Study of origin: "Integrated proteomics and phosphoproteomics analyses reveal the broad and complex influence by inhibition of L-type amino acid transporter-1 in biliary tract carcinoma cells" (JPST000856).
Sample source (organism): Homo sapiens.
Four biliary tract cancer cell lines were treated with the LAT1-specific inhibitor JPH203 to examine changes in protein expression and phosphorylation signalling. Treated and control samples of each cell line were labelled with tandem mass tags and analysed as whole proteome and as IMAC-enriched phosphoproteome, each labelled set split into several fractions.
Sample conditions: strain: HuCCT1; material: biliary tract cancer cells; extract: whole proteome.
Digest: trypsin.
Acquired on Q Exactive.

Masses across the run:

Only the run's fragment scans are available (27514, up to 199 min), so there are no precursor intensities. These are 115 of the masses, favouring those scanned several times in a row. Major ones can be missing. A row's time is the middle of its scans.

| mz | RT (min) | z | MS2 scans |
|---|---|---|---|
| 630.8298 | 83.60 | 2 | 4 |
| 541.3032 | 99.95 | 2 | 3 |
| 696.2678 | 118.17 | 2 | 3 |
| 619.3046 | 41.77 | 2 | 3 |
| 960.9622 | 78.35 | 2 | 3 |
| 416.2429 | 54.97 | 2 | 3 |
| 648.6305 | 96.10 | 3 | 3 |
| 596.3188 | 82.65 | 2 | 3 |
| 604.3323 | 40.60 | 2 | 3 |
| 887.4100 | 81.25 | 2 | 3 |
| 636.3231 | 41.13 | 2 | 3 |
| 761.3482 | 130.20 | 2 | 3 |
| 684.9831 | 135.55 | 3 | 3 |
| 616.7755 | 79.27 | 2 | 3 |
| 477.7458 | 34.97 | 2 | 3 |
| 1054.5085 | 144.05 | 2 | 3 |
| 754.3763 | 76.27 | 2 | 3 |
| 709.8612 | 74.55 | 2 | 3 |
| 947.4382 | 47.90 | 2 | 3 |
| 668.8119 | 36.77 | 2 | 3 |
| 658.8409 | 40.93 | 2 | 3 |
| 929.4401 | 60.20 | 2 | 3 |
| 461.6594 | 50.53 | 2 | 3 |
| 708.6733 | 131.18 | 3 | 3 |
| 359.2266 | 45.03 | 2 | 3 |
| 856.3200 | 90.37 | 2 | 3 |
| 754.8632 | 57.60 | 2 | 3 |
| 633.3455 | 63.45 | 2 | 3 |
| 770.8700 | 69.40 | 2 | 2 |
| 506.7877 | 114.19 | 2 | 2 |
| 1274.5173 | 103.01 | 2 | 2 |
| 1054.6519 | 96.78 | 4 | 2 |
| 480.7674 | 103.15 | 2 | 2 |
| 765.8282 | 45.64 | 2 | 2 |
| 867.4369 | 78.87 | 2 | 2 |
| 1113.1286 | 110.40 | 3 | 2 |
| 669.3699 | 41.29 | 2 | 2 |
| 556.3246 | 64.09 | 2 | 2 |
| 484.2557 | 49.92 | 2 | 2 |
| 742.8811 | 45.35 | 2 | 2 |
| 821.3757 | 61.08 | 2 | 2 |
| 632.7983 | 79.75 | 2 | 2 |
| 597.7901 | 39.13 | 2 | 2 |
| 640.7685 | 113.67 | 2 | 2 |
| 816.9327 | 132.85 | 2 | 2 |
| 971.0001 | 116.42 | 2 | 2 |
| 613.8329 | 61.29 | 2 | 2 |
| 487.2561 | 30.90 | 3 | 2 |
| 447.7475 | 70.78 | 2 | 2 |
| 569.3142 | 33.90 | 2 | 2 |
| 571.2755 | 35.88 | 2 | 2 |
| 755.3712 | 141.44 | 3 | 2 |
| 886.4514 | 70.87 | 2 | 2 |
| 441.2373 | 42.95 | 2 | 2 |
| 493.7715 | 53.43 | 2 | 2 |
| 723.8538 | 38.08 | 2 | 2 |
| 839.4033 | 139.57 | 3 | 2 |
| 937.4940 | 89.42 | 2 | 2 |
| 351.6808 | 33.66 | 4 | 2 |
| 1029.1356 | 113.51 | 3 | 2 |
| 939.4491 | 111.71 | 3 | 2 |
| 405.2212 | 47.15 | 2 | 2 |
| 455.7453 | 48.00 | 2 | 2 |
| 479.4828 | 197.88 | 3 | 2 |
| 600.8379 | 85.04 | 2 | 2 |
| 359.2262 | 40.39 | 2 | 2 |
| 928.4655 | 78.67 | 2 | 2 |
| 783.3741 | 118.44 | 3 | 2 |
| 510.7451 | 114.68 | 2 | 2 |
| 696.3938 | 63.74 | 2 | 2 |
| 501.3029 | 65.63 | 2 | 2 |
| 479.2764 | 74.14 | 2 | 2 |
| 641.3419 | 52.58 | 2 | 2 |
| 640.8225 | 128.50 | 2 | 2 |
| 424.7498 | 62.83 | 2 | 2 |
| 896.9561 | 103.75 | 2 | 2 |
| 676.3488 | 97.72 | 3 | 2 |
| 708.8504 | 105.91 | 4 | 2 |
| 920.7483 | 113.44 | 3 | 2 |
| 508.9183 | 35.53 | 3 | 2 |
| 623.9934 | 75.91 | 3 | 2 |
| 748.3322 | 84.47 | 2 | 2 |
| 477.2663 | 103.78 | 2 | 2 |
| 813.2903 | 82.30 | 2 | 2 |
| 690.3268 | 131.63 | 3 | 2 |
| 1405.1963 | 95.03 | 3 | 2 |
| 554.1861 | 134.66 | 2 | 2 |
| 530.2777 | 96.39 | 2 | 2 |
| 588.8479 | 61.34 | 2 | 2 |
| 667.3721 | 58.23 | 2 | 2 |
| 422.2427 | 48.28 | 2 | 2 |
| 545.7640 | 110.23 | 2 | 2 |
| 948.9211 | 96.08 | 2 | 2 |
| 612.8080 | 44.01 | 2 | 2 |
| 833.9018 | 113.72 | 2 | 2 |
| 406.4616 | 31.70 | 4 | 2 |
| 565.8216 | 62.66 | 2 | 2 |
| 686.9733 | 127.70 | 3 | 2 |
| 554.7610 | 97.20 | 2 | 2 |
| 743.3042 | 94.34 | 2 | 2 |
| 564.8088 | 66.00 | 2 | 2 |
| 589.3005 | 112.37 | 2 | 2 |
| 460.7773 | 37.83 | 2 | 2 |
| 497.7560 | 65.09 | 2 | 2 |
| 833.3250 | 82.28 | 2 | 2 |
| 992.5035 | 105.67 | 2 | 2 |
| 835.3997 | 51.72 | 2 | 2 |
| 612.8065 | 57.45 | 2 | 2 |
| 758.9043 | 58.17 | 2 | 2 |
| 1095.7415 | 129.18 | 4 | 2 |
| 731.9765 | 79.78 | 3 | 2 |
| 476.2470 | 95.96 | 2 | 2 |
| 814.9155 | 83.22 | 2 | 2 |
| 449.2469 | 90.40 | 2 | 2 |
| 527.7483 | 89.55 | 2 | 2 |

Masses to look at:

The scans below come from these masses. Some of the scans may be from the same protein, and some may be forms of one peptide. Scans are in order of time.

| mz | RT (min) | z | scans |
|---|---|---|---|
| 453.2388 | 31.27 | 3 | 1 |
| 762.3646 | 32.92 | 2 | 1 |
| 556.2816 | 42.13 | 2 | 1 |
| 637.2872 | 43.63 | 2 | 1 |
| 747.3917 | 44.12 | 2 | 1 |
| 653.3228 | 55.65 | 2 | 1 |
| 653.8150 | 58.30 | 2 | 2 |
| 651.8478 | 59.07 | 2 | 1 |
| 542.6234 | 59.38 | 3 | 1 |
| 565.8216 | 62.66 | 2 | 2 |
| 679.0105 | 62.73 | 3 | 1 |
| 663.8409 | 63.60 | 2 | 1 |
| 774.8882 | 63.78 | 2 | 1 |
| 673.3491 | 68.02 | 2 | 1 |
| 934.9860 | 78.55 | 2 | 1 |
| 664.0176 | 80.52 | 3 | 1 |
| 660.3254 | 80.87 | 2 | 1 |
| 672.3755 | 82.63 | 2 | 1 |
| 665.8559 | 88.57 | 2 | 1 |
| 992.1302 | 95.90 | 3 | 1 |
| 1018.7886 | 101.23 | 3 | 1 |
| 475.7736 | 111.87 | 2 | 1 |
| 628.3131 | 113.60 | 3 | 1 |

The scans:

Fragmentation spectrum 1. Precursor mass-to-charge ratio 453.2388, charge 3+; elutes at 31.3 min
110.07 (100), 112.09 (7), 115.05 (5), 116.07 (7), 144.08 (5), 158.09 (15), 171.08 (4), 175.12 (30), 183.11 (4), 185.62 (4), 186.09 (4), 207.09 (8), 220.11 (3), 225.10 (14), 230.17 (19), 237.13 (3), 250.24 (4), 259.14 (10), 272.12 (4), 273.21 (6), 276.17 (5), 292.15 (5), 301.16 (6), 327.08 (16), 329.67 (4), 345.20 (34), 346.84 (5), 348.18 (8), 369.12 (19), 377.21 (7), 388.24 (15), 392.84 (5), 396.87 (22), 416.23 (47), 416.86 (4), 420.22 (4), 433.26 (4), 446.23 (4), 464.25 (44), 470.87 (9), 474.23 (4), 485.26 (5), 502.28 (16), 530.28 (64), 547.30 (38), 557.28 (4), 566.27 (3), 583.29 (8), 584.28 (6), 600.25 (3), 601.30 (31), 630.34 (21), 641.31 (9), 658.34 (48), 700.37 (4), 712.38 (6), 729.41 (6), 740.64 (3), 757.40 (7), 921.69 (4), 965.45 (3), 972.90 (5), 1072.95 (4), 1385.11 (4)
What each peak is:
y1	175.12
y2	276.17
y3	377.21
y4	464.25
y5	601.30
y5++	301.16
y6	700.37
b1	345.20
b2	416.23
b3	530.28
b4	658.34
b5	757.40
y1-NH3	158.09
y2-NH3	259.14
y4-H2O	446.23
y5-H2O	583.29
y5-NH3	584.28
y5-H2O++	292.15
b4-NH3	641.31
a2	388.24
a3	502.28
a4	630.34
a5	729.41
int AN	186.09
int HS-H2O	207.09
int HS	225.10
int VH	237.13
Imm-H	110.07
Imm-R-NH3	112.09
whole tag	230.17
Matches:
1) [TMT6plex]-DANQVHSTTR | 0.99
From: Interferon regulatory factor 2-binding protein 2 (IRF2BP2, Q7Z5L9)

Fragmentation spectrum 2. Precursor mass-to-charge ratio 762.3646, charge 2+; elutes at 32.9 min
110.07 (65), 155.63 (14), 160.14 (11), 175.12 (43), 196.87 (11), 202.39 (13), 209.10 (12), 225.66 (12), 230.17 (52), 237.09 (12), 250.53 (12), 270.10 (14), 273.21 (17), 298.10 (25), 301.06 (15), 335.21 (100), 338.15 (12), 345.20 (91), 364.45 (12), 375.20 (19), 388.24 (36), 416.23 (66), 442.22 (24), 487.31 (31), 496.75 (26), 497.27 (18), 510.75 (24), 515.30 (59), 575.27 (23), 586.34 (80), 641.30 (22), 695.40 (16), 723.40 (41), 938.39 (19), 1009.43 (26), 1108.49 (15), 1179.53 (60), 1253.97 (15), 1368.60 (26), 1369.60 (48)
What each peak is:
y1	175.12
y3	375.20
y5	641.30
y7	938.39
y8	1009.43
y9	1108.49
y10	1179.53
b1	345.20
b2	416.23
b3	515.30
b4	586.34
b5	723.40
b6++	442.22
b7++	510.75
b8++	575.27
a2	388.24
a3	487.31
a5	695.40
int AH	209.10
int HC[Carbamidomethyl]-CO	270.10
int HC[Carbamidomethyl]	298.10
int HEA	338.15
Imm-H	110.07
whole tag	230.17
Matches:
1) [TMT6plex]-DAVAHC[Carbamidomethyl]HEAER | 0.99
From: E3 SUMO-protein ligase RanBP2 (RANBP2, P49792) (or a close relative)

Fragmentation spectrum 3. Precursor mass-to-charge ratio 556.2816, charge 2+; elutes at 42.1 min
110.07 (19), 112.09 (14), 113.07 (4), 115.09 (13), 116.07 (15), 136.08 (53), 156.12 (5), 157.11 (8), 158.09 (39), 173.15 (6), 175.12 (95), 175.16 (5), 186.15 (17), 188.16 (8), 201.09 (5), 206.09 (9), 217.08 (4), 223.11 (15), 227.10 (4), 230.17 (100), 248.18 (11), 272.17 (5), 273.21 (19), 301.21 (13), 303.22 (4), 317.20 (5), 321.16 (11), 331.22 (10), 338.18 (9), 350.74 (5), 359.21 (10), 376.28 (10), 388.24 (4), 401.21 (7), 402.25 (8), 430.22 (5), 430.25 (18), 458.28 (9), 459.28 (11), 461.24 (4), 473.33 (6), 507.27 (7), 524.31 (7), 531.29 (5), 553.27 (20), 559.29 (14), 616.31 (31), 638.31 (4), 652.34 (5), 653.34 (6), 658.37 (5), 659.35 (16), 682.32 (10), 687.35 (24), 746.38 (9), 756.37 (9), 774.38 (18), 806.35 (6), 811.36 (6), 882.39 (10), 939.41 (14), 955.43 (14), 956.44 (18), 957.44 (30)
What each peak is:
y1	175.12
y2	338.18
y5	553.27
y6	682.32
y7	811.36
b1	301.21
b2	430.25
b3	559.29
b4	616.31
b5	687.35
b6	774.38
y1-H2O	157.11
y1-NH3	158.09
y2-NH3	321.16
b6-H2O	756.37
a1	273.21
a2	402.25
a3	531.29
a5	659.35
a6	746.38
Imm-R-NH3	112.09
Imm-Y	136.08
whole tag	230.17
Matches:
1) [TMT6plex]-AEEGASYR | 0.99
From: DNA polymerase epsilon catalytic subunit A (POLE, Q07864)

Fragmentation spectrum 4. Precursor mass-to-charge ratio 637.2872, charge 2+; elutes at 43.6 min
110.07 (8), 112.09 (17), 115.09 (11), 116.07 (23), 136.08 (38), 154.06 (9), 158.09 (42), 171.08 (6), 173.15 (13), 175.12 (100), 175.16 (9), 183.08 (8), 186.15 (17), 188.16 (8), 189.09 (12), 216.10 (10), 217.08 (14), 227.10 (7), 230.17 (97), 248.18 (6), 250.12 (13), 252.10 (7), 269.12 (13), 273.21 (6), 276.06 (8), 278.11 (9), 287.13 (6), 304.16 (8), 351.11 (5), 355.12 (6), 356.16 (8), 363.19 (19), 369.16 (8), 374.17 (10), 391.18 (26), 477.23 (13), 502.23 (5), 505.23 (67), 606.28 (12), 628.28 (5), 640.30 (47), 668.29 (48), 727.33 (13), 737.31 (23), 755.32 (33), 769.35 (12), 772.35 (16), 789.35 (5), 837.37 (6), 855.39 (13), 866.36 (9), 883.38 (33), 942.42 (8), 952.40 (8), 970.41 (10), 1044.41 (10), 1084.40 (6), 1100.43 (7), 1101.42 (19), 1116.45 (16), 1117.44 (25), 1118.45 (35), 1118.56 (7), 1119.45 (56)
What each peak is:
y1	175.12
y2	304.16
y5	606.28
y6	769.35
b2	505.23
b3	668.29
b4	755.32
b5	883.38
b6	970.41
y1-NH3	158.09
y2-NH3	287.13
y3-NH3	374.17
y4-NH3	502.23
b4-H2O	737.31
b6-H2O	952.40
a2	477.23
a3	640.30
a4	727.33
a5	855.39
a6	942.42
parent-H2O++	628.28
int SE-CO	189.09
int SQ	216.10
int SE	217.08
Imm-R-NH3	112.09
Imm-Y	136.08
whole tag	230.17
Matches:
1) [TMT6plex]-C[Carbamidomethyl]N[Deamidated]YSQSER | 0.99
From: Zinc finger CCCH-type antiviral protein 1 (ZC3HAV1, Q7Z2W4)

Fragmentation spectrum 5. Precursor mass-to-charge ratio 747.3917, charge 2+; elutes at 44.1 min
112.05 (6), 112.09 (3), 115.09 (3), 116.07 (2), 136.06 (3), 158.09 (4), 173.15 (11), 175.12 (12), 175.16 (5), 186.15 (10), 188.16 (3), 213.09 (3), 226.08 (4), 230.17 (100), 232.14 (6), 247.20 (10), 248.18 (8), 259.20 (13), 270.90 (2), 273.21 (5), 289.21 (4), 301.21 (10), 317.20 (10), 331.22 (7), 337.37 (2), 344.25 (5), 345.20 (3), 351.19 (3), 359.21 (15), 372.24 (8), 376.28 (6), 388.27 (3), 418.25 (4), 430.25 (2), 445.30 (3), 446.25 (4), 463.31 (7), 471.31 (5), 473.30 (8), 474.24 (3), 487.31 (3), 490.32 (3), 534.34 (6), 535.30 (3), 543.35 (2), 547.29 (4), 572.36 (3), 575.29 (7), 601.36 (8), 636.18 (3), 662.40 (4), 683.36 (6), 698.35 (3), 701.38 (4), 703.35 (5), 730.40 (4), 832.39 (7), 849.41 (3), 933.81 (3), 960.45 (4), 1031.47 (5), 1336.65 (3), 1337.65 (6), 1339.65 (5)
What each peak is:
y1	376.28
y2	463.31
y3	534.34
y4	662.40
b1	317.20
b2	446.25
b3	575.29
b4	703.35
b5	832.39
b6	960.45
a1	289.21
a2	418.25
a3	547.29
whole tag	230.17
Matches:
1) [TMT6plex]-SEEQEQASK[TMT6plex] | 0.90
From: Ankyrin-1 (ANK1, P16157)

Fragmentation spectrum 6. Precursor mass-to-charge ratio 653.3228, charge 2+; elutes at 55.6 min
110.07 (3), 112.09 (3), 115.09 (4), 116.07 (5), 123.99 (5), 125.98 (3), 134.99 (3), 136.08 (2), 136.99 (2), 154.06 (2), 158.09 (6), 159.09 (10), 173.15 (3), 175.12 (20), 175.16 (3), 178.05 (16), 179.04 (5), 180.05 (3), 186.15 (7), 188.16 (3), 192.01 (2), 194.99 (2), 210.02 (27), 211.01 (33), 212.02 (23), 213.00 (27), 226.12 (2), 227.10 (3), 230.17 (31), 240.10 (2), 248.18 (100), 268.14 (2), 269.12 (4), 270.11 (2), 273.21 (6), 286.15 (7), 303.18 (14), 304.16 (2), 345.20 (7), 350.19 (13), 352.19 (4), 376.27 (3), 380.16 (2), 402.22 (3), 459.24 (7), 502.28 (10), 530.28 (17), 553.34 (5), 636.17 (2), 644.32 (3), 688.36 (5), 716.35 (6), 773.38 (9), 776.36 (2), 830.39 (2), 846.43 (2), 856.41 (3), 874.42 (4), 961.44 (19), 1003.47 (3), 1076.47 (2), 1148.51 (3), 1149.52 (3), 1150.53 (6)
What each peak is:
y1	175.12
y2	303.18
y6	776.36
y9	961.44
b1	345.20
b2	402.22
b3	459.24
b4	530.28
b5	716.35
b6	773.38
b7	874.42
b8	1003.47
y1-NH3	158.09
y2-NH3	286.15
b7-H2O	856.41
a4	502.28
a5	688.36
a7	846.43
parent-H2O++	644.32
Imm-R-NH3	112.09
Imm-W	159.09
whole tag	230.17
Matches:
1) [TMT6plex]-DGGAWGTEQR | 0.99
From: Galectin-1 (LGALS1, P09382)

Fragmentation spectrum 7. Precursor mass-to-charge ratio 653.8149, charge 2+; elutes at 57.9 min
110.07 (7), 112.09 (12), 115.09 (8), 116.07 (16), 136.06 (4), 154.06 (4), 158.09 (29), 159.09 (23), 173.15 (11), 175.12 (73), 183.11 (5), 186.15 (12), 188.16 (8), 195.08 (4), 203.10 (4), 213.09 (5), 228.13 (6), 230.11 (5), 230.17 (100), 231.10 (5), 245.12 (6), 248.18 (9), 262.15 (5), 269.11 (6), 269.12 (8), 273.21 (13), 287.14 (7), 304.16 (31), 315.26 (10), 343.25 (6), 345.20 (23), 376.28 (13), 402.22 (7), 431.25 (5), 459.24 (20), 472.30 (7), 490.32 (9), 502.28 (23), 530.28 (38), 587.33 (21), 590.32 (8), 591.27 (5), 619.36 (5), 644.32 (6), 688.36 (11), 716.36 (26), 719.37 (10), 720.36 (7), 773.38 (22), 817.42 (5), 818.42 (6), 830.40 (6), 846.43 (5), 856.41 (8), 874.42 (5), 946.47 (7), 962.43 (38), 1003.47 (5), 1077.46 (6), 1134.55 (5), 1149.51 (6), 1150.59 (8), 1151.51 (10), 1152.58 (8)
Compared with scan 6, this peptide measures about 0.98 Da heavier. Shared peaks include that scan's b2, b3, b4, b5, b6, b7, b8 and y1. Shifted by that mass: that scan's y2 to 304.16, y9 to 962.43.
What each peak is:
y1	175.12
y2	304.16
y5	591.27
y9	962.43
b1	345.20
b2	402.22
b3	459.24
b4	530.28
b5	716.36
b6	773.38
b7	874.42
b8	1003.47
y1-NH3	158.09
y2-NH3	287.14
b7-H2O	856.41
a3	431.25
a4	502.28
a5	688.36
a7	846.43
int TE-CO	203.10
int TE-H2O	213.09
int TE	231.10
Imm-R-NH3	112.09
Imm-W	159.09
whole tag	230.17
Matches:
1) [TMT6plex]-DGGAWGTEQ[Deamidated]R | 0.99
From: Galectin-1 (LGALS1, P09382)

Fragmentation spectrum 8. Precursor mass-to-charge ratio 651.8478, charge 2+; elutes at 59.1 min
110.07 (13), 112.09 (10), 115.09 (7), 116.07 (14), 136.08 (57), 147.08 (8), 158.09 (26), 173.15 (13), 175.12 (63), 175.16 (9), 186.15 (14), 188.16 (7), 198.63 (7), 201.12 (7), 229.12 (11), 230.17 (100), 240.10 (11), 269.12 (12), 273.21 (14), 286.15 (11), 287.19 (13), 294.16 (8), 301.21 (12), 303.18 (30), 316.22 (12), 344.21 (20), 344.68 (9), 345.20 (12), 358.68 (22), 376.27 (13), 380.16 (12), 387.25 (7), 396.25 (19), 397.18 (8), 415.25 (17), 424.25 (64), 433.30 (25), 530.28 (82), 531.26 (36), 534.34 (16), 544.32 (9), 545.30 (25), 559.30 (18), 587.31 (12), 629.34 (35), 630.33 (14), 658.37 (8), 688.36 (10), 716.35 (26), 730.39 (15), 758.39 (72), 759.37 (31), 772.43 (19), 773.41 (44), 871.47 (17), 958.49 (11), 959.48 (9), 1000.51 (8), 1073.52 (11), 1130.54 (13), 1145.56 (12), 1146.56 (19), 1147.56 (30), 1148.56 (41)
What each peak is:
y1	175.12
y2	303.18
y4	545.30
y6	773.41
y8	959.48
b1	344.21
b2	415.25
b3	530.28
b4	629.34
b5	758.39
b6	871.47
b7	1000.51
y1-NH3	158.09
y2-NH3	286.15
a1	316.22
a2	387.25
a5	730.39
Imm-R-NH3	112.09
whole tag	230.17
Matches:
1) [TMT6plex]-NADVELQ[Deamidated]QR | 0.99
From: AP-2 complex subunit alpha-1 (AP2A1, O95782) (or a close relative)

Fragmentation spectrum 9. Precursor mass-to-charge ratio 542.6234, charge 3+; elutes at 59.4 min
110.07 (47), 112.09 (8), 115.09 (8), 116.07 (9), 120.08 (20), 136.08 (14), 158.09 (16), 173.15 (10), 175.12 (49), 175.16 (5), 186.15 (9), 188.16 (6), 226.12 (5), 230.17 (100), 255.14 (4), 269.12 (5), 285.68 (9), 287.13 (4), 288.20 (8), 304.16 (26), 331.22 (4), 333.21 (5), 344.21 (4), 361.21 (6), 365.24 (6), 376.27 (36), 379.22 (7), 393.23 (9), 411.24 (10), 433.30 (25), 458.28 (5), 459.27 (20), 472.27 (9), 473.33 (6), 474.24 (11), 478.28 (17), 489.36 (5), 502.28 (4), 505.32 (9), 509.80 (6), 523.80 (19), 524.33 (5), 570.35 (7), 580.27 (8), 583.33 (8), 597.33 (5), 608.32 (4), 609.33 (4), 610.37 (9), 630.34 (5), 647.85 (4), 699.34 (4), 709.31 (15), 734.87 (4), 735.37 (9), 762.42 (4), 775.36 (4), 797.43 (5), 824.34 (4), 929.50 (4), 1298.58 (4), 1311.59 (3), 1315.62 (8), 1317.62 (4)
What each peak is:
y1	175.12
y2	304.16
y4	580.27
y5	709.31
y6	824.34
b1	344.21
b4++	459.27
b5++	523.80
b6++	597.33
y1-NH3	158.09
y2-NH3	287.13
Imm-R-NH3	112.09
Imm-F	120.08
whole tag	230.17
Matches:
1) [TMT6plex]-NTK[TMT6plex]DEFEER | 0.99
From: Eukaryotic translation initiation factor 5B (EIF5B, O60841)

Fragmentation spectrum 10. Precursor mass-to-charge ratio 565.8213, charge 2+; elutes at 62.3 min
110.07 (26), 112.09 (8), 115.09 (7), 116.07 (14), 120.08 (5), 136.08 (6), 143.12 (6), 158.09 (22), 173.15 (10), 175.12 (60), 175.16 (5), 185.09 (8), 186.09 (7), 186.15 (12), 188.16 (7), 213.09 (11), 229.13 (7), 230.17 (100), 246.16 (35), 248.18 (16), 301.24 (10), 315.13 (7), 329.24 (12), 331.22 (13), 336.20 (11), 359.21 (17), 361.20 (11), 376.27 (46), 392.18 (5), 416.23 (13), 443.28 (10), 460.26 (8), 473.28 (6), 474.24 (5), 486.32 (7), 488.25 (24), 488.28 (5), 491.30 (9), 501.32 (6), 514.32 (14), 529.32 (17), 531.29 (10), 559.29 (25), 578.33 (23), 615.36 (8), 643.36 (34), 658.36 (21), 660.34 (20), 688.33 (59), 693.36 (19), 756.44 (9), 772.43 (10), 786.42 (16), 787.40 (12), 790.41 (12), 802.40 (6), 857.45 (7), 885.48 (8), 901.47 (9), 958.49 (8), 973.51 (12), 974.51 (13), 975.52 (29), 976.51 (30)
What each peak is:
y1	175.12
y2	246.16
y4	488.28
y7	802.40
b1	329.24
b2	443.28
b3	514.32
b4	643.36
b5	756.44
b6	885.48
y1-NH3	158.09
y2-NH3	229.13
a1	301.24
a3	486.32
a4	615.36
int NAE	315.13
Imm-R-NH3	112.09
whole tag	230.17
Matches:
1) [TMT6plex]-VNAELQ[Deamidated]AR | 0.99
From: Apoptosis-inducing factor 1, mitochondrial (AIFM1, O95831)

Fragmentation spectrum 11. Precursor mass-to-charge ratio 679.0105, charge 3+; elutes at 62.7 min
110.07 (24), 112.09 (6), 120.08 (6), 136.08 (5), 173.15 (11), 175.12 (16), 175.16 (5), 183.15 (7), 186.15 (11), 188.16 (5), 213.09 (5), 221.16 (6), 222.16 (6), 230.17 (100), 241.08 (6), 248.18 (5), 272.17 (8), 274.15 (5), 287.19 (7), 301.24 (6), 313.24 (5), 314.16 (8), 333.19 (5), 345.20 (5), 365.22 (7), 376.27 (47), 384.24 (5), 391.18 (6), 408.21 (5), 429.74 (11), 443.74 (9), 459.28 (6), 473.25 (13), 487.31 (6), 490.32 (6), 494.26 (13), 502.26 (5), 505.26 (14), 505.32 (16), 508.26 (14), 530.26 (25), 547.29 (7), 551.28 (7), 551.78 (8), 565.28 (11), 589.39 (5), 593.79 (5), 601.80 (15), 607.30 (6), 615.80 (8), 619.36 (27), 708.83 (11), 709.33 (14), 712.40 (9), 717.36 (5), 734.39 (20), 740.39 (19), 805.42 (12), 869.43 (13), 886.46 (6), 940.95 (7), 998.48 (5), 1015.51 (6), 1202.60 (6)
What each peak is:
y1	376.27
y2	505.32
y3	619.36
y4	734.39
y5	805.42
b2	547.29
b2++	274.15
b5	886.46
b5++	443.74
b6	1015.51
b6++	508.26
b7++	565.28
b8++	615.80
b10++	708.83
y2-H2O	487.31
y4-NH3	717.36
b2-NH3	530.26
b3-NH3++	314.16
b4-NH3	740.39
b5-NH3	869.43
b6-NH3	998.48
whole tag	230.17
b10++ iso1	709.33
Matches:
1) [TMT6plex]-C[Carbamidomethyl]R[Deamidated]PLEENTADNEK[TMT6plex] | 0.85
From: E3 SUMO-protein ligase RanBP2 (RANBP2, P49792)

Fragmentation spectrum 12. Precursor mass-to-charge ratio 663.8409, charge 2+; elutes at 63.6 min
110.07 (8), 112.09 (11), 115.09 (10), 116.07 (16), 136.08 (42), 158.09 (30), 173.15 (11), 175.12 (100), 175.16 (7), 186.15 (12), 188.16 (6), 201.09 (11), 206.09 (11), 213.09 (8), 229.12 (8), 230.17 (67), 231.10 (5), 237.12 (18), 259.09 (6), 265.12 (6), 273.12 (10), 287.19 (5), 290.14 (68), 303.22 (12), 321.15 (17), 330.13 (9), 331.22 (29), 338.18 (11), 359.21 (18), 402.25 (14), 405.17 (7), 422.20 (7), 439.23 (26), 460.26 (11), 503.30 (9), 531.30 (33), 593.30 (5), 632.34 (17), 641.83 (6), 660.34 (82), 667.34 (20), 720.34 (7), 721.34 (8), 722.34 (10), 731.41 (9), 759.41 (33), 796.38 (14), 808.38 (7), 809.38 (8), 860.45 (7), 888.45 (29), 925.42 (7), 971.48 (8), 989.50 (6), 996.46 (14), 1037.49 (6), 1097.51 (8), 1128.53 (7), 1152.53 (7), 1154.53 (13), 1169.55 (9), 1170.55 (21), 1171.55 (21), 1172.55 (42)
What each peak is:
y1	175.12
y2	338.18
y3	439.23
y5	667.34
y6	796.38
y7	925.42
y8	996.46
b1	331.22
b2	402.25
b3	531.30
b4	660.34
b5	759.41
b6	888.45
b7	989.50
y1-NH3	158.09
y2-NH3	321.15
y3-NH3	422.20
b7-H2O	971.48
a1	303.22
a3	503.30
a4	632.34
a5	731.41
a6	860.45
int AQ[Deamidated]	201.09
int ET-H2O	213.09
int EV	229.12
int ET	231.10
int TY-CO	237.12
int Q[Deamidated]E	259.09
int TY	265.12
int AQ[Deamidated]E	330.13
Imm-R-NH3	112.09
Imm-Y	136.08
whole tag	230.17
Matches:
1) [TMT6plex]-TAQ[Deamidated]EVETYR | 0.99
From: Probable ATP-dependent RNA helicase DDX5 (DDX5, P17844)

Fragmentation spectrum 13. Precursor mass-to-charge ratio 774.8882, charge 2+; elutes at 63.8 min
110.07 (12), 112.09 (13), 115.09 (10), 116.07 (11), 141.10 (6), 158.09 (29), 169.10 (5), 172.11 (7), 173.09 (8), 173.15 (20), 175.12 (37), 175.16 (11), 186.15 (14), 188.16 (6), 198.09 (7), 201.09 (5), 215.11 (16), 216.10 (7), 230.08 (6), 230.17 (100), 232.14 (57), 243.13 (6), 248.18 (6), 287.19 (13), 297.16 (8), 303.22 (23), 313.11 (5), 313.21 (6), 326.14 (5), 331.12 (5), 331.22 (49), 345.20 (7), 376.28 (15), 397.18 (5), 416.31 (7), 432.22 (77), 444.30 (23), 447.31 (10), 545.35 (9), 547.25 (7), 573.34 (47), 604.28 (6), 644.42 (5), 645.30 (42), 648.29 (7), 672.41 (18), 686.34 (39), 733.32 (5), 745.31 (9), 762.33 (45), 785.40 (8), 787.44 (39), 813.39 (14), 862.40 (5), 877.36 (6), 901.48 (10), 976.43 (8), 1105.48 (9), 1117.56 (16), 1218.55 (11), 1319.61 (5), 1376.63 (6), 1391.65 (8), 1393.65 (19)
What each peak is:
y1	175.12
y2	232.14
y4	432.22
y5	547.25
y6	648.29
y7	762.33
y8	877.36
y9	976.43
y10	1105.48
y11	1218.55
b1	331.22
b2	444.30
b3	573.34
b4	672.41
b5	787.44
b6	901.48
b8	1117.56
y1-NH3	158.09
y2-NH3	215.11
y7-NH3	745.31
a1	303.22
a2	416.31
a3	545.35
a4	644.42
int AE-CO	173.09
int NT-H2O	198.09
int AE	201.09
int NT	216.10
int DN	230.08
int IQ[Deamidated]	243.13
int DNT-H2O	313.11
int DNT	331.12
Imm-R-NH3	112.09
whole tag	230.17
Matches:
1) [TMT6plex]-TIQ[Deamidated]VDNTDAEGR | 0.99
From: Cytosol aminopeptidase (LAP3, P28838)

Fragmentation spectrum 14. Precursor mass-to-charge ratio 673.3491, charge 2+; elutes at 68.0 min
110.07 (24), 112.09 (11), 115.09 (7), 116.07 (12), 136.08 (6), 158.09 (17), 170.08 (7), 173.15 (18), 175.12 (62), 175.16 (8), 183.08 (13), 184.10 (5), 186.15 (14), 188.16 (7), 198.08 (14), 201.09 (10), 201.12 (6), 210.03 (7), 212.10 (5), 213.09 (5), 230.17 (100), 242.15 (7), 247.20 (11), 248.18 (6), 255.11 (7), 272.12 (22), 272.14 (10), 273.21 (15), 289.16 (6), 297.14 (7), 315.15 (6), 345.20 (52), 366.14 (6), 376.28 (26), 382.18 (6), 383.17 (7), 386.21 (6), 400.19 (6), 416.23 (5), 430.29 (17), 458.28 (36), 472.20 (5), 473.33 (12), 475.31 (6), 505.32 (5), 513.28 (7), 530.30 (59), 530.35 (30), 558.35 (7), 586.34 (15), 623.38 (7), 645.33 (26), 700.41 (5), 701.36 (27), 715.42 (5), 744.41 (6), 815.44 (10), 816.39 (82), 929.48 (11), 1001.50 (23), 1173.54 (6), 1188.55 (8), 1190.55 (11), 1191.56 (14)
What each peak is:
y1	175.12
y2	289.16
y4	530.30
y5	645.33
y8	1001.50
b1	345.20
b2	458.28
b3	586.34
b4	701.36
b5	816.39
b6	929.48
y1-NH3	158.09
y2-NH3	272.14
y3-NH3	400.19
y4-NH3	513.28
a2	430.29
a3	558.35
int LQ	242.15
int LQDD	472.20
Imm-R-NH3	112.09
whole tag	230.17
Matches:
1) [TMT6plex]-DLQDDIQNR | 0.99
From: Microtubule-actin cross-linking factor 1, isoforms 1/2/3/4/5 (MACF1, Q9UPN3)

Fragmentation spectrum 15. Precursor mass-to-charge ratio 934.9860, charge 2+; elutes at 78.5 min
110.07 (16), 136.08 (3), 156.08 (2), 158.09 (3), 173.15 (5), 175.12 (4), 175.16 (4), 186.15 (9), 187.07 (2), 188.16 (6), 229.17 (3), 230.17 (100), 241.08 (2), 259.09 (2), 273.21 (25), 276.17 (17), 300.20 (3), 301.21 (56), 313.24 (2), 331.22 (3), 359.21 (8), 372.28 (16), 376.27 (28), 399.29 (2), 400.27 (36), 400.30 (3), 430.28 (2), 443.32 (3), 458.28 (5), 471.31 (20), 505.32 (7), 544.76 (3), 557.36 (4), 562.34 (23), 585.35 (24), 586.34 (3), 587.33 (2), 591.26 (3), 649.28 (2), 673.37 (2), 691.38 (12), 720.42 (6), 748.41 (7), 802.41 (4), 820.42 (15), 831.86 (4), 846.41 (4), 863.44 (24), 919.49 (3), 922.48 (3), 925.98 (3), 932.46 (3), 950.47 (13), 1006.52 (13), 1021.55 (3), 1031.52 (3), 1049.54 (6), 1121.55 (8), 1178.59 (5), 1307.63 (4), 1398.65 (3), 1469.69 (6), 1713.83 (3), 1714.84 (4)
What each peak is:
y1	376.27
y2	505.32
y3	562.34
y4	691.38
y5	820.42
y6	919.49
y7	1006.52
y8	1121.55
y10	1398.65
y11	1469.69
b1	301.21
b2	400.27
b3	471.31
b4	585.35
b5	748.41
b6	863.44
b7	950.47
b8	1049.54
b9	1178.59
b10	1307.63
y4-H2O	673.37
y5-H2O	802.41
b6-NH3	846.41
b7-H2O	932.46
b8-H2O	1031.52
a1	273.21
a2	372.28
a3	443.32
a4	557.36
a5	720.42
a7	922.48
a8	1021.55
parent-H2O++	925.98
int EG	187.07
int EE-H2O	241.08
int EE	259.09
Imm-Y	136.08
whole tag	230.17
Matches:
1) [TMT6plex]-AVANYDSVEEGEK[TMT6plex] | 0.99
From: Peroxisomal multifunctional enzyme type 2 (HSD17B4, P51659)

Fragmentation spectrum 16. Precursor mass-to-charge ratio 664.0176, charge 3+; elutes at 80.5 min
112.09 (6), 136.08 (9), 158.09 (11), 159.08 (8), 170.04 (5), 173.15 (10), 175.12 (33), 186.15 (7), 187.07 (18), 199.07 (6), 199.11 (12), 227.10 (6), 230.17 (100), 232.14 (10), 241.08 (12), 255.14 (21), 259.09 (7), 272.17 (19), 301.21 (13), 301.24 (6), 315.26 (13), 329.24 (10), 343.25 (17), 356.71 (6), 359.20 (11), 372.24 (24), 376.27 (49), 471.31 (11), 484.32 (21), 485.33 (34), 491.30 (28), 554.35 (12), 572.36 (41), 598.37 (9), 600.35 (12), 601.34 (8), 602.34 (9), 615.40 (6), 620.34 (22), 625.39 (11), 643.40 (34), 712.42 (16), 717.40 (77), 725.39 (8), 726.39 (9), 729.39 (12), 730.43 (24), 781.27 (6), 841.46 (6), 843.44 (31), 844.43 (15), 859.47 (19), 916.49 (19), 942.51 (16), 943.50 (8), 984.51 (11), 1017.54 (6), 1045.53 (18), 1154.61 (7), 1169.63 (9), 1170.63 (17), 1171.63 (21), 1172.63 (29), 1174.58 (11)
What each peak is:
y1	376.27
y2	491.30
y3	620.34
y4	717.40
y4++	359.20
b1	301.21
b2	372.24
b3	485.33
b4	572.36
b5	643.40
b6	730.43
b7	859.47
b8	916.49
b9	1045.53
b10	1174.58
y3-H2O	602.34
b4-H2O	554.35
b5-H2O	625.39
b6-H2O	712.42
b7-H2O	841.46
a5	615.40
a9	1017.54
int SA	159.08
int EG	187.07
int PQ[Deamidated]-CO	199.11
int PQ[Deamidated]	227.10
int EE-H2O	241.08
int EE	259.09
whole tag	230.17
Matches:
1) [TMT6plex]-AALSASEGEEVPQ[Deamidated]DK[TMT6plex] | 0.99
From: Apoptosis-inducing factor 1, mitochondrial (AIFM1, O95831)

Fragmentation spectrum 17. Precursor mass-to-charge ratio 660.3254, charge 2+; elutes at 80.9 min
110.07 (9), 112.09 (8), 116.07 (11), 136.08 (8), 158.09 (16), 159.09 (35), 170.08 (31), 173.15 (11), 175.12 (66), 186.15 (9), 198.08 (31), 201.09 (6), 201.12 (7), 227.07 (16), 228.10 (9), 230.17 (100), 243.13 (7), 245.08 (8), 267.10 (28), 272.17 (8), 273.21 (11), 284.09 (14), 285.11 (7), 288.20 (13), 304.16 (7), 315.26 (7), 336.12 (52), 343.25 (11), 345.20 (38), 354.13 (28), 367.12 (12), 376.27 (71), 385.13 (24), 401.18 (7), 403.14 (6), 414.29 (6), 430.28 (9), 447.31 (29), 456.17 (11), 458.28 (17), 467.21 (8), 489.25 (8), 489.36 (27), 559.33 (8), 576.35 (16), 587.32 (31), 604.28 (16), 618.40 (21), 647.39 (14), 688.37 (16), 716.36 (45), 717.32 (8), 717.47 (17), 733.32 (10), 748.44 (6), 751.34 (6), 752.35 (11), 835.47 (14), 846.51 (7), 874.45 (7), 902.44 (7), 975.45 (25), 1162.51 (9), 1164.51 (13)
What each peak is:
y1	175.12
y2	304.16
y4	604.28
y5	733.32
y7	975.45
b1	345.20
b2	458.28
b3	587.32
b4	716.36
b5	902.44
y1-NH3	158.09
y3-NH3	401.18
a2	430.28
a3	559.33
a4	688.37
a5	874.45
Imm-R-NH3	112.09
Imm-W	159.09
whole tag	230.17
Matches:
1) [TMT6plex]-DLEEWNQ[Deamidated]R | 0.99
From: Clathrin light chain B (CLTB, P09497)

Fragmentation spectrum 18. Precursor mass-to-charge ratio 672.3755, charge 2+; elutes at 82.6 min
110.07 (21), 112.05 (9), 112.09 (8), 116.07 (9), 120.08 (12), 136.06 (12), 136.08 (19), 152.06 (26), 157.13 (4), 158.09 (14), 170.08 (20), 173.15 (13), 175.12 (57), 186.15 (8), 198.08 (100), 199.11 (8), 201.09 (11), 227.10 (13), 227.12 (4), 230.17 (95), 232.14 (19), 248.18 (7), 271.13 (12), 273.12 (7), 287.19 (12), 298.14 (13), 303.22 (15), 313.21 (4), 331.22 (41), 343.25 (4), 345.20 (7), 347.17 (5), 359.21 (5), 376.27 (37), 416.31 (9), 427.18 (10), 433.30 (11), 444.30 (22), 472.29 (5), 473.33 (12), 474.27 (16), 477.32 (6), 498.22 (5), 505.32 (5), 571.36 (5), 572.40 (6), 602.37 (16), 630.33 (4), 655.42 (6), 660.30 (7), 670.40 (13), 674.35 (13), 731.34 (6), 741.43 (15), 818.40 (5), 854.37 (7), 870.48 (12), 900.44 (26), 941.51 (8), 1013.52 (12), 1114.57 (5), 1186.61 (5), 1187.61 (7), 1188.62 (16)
What each peak is:
y1	175.12
y4	474.27
y6	674.35
y8	900.44
y9	1013.52
b1	331.22
b2	444.30
b4	670.40
b5	741.43
b6	870.48
b7	941.51
y1-NH3	158.09
y2-NH3	273.12
a1	303.22
a2	416.31
int PQ[Deamidated]A	298.14
int PQ[Deamidated]AE	427.18
int PQ[Deamidated]AEA	498.22
Imm-R-NH3	112.09
whole tag	230.17
Matches:
1) [TMT6plex]-TLPQ[Deamidated]AEALDR | 0.98
From: GTP:AMP phosphotransferase AK3, mitochondrial (AK3, Q9UIJ7)

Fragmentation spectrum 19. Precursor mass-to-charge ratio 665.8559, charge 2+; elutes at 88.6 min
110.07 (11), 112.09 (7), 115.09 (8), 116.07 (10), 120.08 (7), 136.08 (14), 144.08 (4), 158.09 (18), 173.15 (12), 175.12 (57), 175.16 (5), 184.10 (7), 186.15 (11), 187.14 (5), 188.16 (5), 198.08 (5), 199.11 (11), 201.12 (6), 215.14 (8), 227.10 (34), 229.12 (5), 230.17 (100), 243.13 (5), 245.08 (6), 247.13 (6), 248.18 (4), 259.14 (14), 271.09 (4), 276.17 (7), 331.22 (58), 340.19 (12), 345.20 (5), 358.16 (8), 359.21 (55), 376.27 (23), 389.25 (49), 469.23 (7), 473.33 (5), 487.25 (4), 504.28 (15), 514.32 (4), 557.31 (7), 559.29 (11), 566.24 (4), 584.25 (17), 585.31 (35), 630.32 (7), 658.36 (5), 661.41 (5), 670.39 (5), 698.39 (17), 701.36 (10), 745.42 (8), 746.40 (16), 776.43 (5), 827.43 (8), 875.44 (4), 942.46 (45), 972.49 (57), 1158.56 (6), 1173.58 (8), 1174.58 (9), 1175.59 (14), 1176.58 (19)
What each peak is:
y1	175.12
y2	276.17
y3	389.25
y4	504.28
y6	746.40
y7	875.44
y8	972.49
b1	359.21
b3	585.31
b4	698.39
b5	827.43
b6	942.46
y1-NH3	158.09
y2-NH3	259.14
y4-NH3	487.25
a1	331.22
a3	557.31
a4	670.39
int LT-CO	187.14
int PE-CO	199.11
int DL-CO	201.12
int LT	215.14
int PE	227.10
int DL	229.12
int EL	243.13
int ED	245.08
int PEL	340.19
int LED	358.16
int PELE	469.23
int PELED	584.25
Imm-R-NH3	112.09
whole tag	230.17
Matches:
1) [TMT6plex]-EPELEDLTR | 0.99
From: E3 SUMO-protein ligase RanBP2 (RANBP2, P49792)

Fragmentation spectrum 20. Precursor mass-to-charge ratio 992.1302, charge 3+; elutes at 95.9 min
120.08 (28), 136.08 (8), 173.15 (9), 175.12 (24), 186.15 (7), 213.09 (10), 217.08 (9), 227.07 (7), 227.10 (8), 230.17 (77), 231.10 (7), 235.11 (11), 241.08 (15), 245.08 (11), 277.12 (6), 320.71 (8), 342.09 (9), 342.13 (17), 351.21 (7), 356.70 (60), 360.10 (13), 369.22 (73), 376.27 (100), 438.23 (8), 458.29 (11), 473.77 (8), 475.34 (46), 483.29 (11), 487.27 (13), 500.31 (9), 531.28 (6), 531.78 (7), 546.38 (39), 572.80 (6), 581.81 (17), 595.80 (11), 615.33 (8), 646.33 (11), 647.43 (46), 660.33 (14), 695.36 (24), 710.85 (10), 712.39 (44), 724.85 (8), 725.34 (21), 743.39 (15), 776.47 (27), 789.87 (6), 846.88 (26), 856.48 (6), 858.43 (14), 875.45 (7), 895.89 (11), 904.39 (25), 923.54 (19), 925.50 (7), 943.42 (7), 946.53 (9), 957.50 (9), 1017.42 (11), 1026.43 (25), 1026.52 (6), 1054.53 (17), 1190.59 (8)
What each peak is:
y1	376.27
y2	475.34
y3	546.38
y4	647.43
y5	776.47
y6	923.54
b2	500.31
b4	712.39
b4++	356.70
b5	875.45
b5++	438.23
b7++	531.28
b8	1190.59
b8++	595.80
b9++	660.33
b10++	724.85
b12++	846.88
b13++	904.39
b15++	1026.43
b2-NH3	483.29
b4-NH3	695.36
b5-NH3	858.43
b6-NH3	957.50
b15-H2O++	1017.42
int PD	213.09
int SE	217.08
int ED-H2O	227.07
int ET	231.10
int ED	245.08
int FE	277.12
int EDD-H2O	342.09
int EDD	360.10
Imm-F	120.08
Imm-Y	136.08
whole tag	230.17
b7++ iso1	531.78
Matches:
1) [TMT6plex]-NRPDYVSEEEEDDEDFETAVK[TMT6plex] | 0.99
From: E3 SUMO-protein ligase RanBP2 (RANBP2, P49792)

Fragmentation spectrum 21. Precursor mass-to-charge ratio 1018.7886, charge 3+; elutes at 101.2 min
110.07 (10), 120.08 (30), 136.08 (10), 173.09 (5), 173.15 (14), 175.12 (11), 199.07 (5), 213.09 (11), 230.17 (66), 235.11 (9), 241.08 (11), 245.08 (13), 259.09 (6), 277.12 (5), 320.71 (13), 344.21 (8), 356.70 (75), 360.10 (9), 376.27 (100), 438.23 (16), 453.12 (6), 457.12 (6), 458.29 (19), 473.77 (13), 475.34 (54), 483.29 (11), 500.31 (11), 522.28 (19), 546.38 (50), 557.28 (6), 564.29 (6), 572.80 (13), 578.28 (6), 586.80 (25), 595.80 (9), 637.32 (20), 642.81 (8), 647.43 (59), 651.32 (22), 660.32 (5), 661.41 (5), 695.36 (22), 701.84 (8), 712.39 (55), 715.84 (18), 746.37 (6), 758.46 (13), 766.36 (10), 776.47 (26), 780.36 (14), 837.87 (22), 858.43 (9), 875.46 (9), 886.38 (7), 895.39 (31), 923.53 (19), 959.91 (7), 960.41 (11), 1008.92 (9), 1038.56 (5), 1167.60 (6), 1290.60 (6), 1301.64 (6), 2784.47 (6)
Against scan 20, the neutral mass is about 79.98 Da heavier. Recurring here: that scan's b5, b5++, y1, y2, y3, y4, y5 and y6.
What each peak is:
y1	376.27
y2	475.34
y3	546.38
y4	647.43
y5	776.47
y6	923.53
y7	1038.56
y8	1167.60
b1	344.21
b2	500.31
b4	712.39
b4++	356.70
b5	875.46
b5++	438.23
y5-H2O	758.46
b2-NH3	483.29
b4-NH3	695.36
b5-NH3	858.43
b7-H3PO4++	522.28
b8-H3PO4++	586.80
b9-H3PO4	1301.64
b9-H3PO4++	651.32
b10-H3PO4++	715.84
b11-H3PO4++	780.36
b12-H3PO4++	837.87
b13-H3PO4++	895.39
b14-H3PO4++	959.91
int TA	173.09
int PD	213.09
int EE-H2O	241.08
int ED	245.08
int EE	259.09
int FE	277.12
int EDD	360.10
Imm-F	120.08
Imm-Y	136.08
whole tag	230.17
b14-H3PO4++ iso1	960.41
Matches:
1) [TMT6plex]-NRPDYVS[Phospho]EEEEDDEDFETAVK[TMT6plex] | 0.99
From: E3 SUMO-protein ligase RanBP2 (RANBP2, P49792)

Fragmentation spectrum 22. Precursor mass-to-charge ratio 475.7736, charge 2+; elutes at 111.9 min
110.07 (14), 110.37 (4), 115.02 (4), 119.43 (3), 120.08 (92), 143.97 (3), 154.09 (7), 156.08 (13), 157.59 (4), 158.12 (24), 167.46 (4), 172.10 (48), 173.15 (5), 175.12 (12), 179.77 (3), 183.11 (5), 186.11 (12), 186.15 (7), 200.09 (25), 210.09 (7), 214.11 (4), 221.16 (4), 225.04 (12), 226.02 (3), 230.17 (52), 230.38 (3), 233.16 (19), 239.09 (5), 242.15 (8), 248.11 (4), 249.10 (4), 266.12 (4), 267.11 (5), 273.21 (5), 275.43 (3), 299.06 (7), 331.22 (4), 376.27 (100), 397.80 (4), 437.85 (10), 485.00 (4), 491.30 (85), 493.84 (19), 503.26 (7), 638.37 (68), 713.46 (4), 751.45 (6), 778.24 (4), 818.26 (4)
What each peak is: nothing assigned
Matches: no peptide assigned

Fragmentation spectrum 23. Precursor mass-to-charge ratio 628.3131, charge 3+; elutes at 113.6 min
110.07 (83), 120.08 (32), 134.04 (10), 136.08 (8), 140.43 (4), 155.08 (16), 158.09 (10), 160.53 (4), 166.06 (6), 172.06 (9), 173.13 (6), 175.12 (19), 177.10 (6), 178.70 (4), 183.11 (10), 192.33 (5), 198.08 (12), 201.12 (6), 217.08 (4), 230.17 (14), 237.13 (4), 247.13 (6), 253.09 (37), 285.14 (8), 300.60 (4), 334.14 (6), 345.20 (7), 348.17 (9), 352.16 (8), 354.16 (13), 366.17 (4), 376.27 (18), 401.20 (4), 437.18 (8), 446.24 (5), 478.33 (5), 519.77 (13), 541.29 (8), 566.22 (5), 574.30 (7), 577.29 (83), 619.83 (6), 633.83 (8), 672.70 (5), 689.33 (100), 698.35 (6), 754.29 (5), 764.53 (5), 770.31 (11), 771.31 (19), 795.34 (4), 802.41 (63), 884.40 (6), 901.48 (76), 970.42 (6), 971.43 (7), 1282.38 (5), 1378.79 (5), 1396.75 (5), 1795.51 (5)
What each peak is:
y1	134.04
y2	247.13
y4	401.20
b1	345.20
b2	446.24
b3	574.30
b4	689.33
b5	802.41
b6	901.48
b7++	519.77
b8++	577.29
b9++	633.83
b10++	698.35
int PG	155.08
int ES	217.08
int VH	237.13
int HD	253.09
int VHD	352.16
int HDL	366.17
Imm-H	110.07
whole tag	230.17
Matches:
1) [TMT6plex]-DTQDIVHDLESPGID | 0.99
From: Microtubule-actin cross-linking factor 1, isoforms 1/2/3/4/5 (MACF1, Q9UPN3)

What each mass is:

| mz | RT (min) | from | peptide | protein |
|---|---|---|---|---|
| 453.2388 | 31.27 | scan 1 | [TMT6plex]-DANQVHSTTR | IRF2BP2 |
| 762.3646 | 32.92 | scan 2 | [TMT6plex]-DAVAHC[Carbamidomethyl]HEAER | RANBP2 (or a close relative) |
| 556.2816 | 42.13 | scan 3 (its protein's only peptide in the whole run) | [TMT6plex]-AEEGASYR | POLE (rests on one peptide) |
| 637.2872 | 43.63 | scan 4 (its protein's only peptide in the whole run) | [TMT6plex]-C[Carbamidomethyl]N[Deamidated]YSQSER | ZC3HAV1 (rests on one peptide) |
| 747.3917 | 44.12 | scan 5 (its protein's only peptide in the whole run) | [TMT6plex]-SEEQEQASK[TMT6plex] | ANK1 (rests on one peptide) |
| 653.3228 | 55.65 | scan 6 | [TMT6plex]-DGGAWGTEQR | LGALS1 |
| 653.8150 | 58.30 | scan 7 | [TMT6plex]-DGGAWGTEQ[Deamidated]R | LGALS1 |
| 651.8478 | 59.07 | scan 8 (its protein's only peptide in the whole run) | [TMT6plex]-NADVELQ[Deamidated]QR | AP2A1 (or a close relative) (rests on one peptide) |
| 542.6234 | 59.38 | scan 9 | [TMT6plex]-NTK[TMT6plex]DEFEER | EIF5B |
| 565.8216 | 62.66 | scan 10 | [TMT6plex]-VNAELQ[Deamidated]AR | AIFM1 |
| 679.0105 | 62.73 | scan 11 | [TMT6plex]-C[Carbamidomethyl]R[Deamidated]PLEENTADNEK[TMT6plex] | RANBP2 |
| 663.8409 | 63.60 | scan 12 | [TMT6plex]-TAQ[Deamidated]EVETYR | DDX5 |
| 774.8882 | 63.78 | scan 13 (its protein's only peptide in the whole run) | [TMT6plex]-TIQ[Deamidated]VDNTDAEGR | LAP3 (rests on one peptide) |
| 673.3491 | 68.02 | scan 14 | [TMT6plex]-DLQDDIQNR | MACF1 |
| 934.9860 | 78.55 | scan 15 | [TMT6plex]-AVANYDSVEEGEK[TMT6plex] | HSD17B4 |
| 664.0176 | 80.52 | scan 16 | [TMT6plex]-AALSASEGEEVPQ[Deamidated]DK[TMT6plex] | AIFM1 |
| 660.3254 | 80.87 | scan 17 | [TMT6plex]-DLEEWNQ[Deamidated]R | CLTB |
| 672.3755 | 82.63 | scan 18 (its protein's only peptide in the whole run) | [TMT6plex]-TLPQ[Deamidated]AEALDR | AK3 (rests on one peptide) |
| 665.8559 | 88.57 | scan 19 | [TMT6plex]-EPELEDLTR | RANBP2 |
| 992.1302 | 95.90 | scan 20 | [TMT6plex]-NRPDYVSEEEEDDEDFETAVK[TMT6plex] | RANBP2 |
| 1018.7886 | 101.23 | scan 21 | [TMT6plex]-NRPDYVS[Phospho]EEEEDDEDFETAVK[TMT6plex] | RANBP2 |
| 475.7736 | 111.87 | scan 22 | unknown | - |
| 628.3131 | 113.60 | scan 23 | [TMT6plex]-DTQDIVHDLESPGID | MACF1 |

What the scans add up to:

- Scans 2, 11, 19, 20 and 21: 4 peptides of E3 SUMO-protein ligase RanBP2 (RANBP2, P49792). These scans cover residues 183-193, 413-421, 2662-2682 and 2696-2708 of its 3224 residues. 1 of the peptides could also come from a close relative.
- Scans 10 and 16: 2 peptides of Apoptosis-inducing factor 1, mitochondrial (AIFM1, O95831). These scans cover residues 113-127 and 423-430 of its 613 residues.
- Scans 14 and 23: 2 peptides of Microtubule-actin cross-linking factor 1, isoforms 1/2/3/4/5 (MACF1, Q9UPN3). These scans cover residues 3661-3669 and 6022-6036 of its 7388 residues.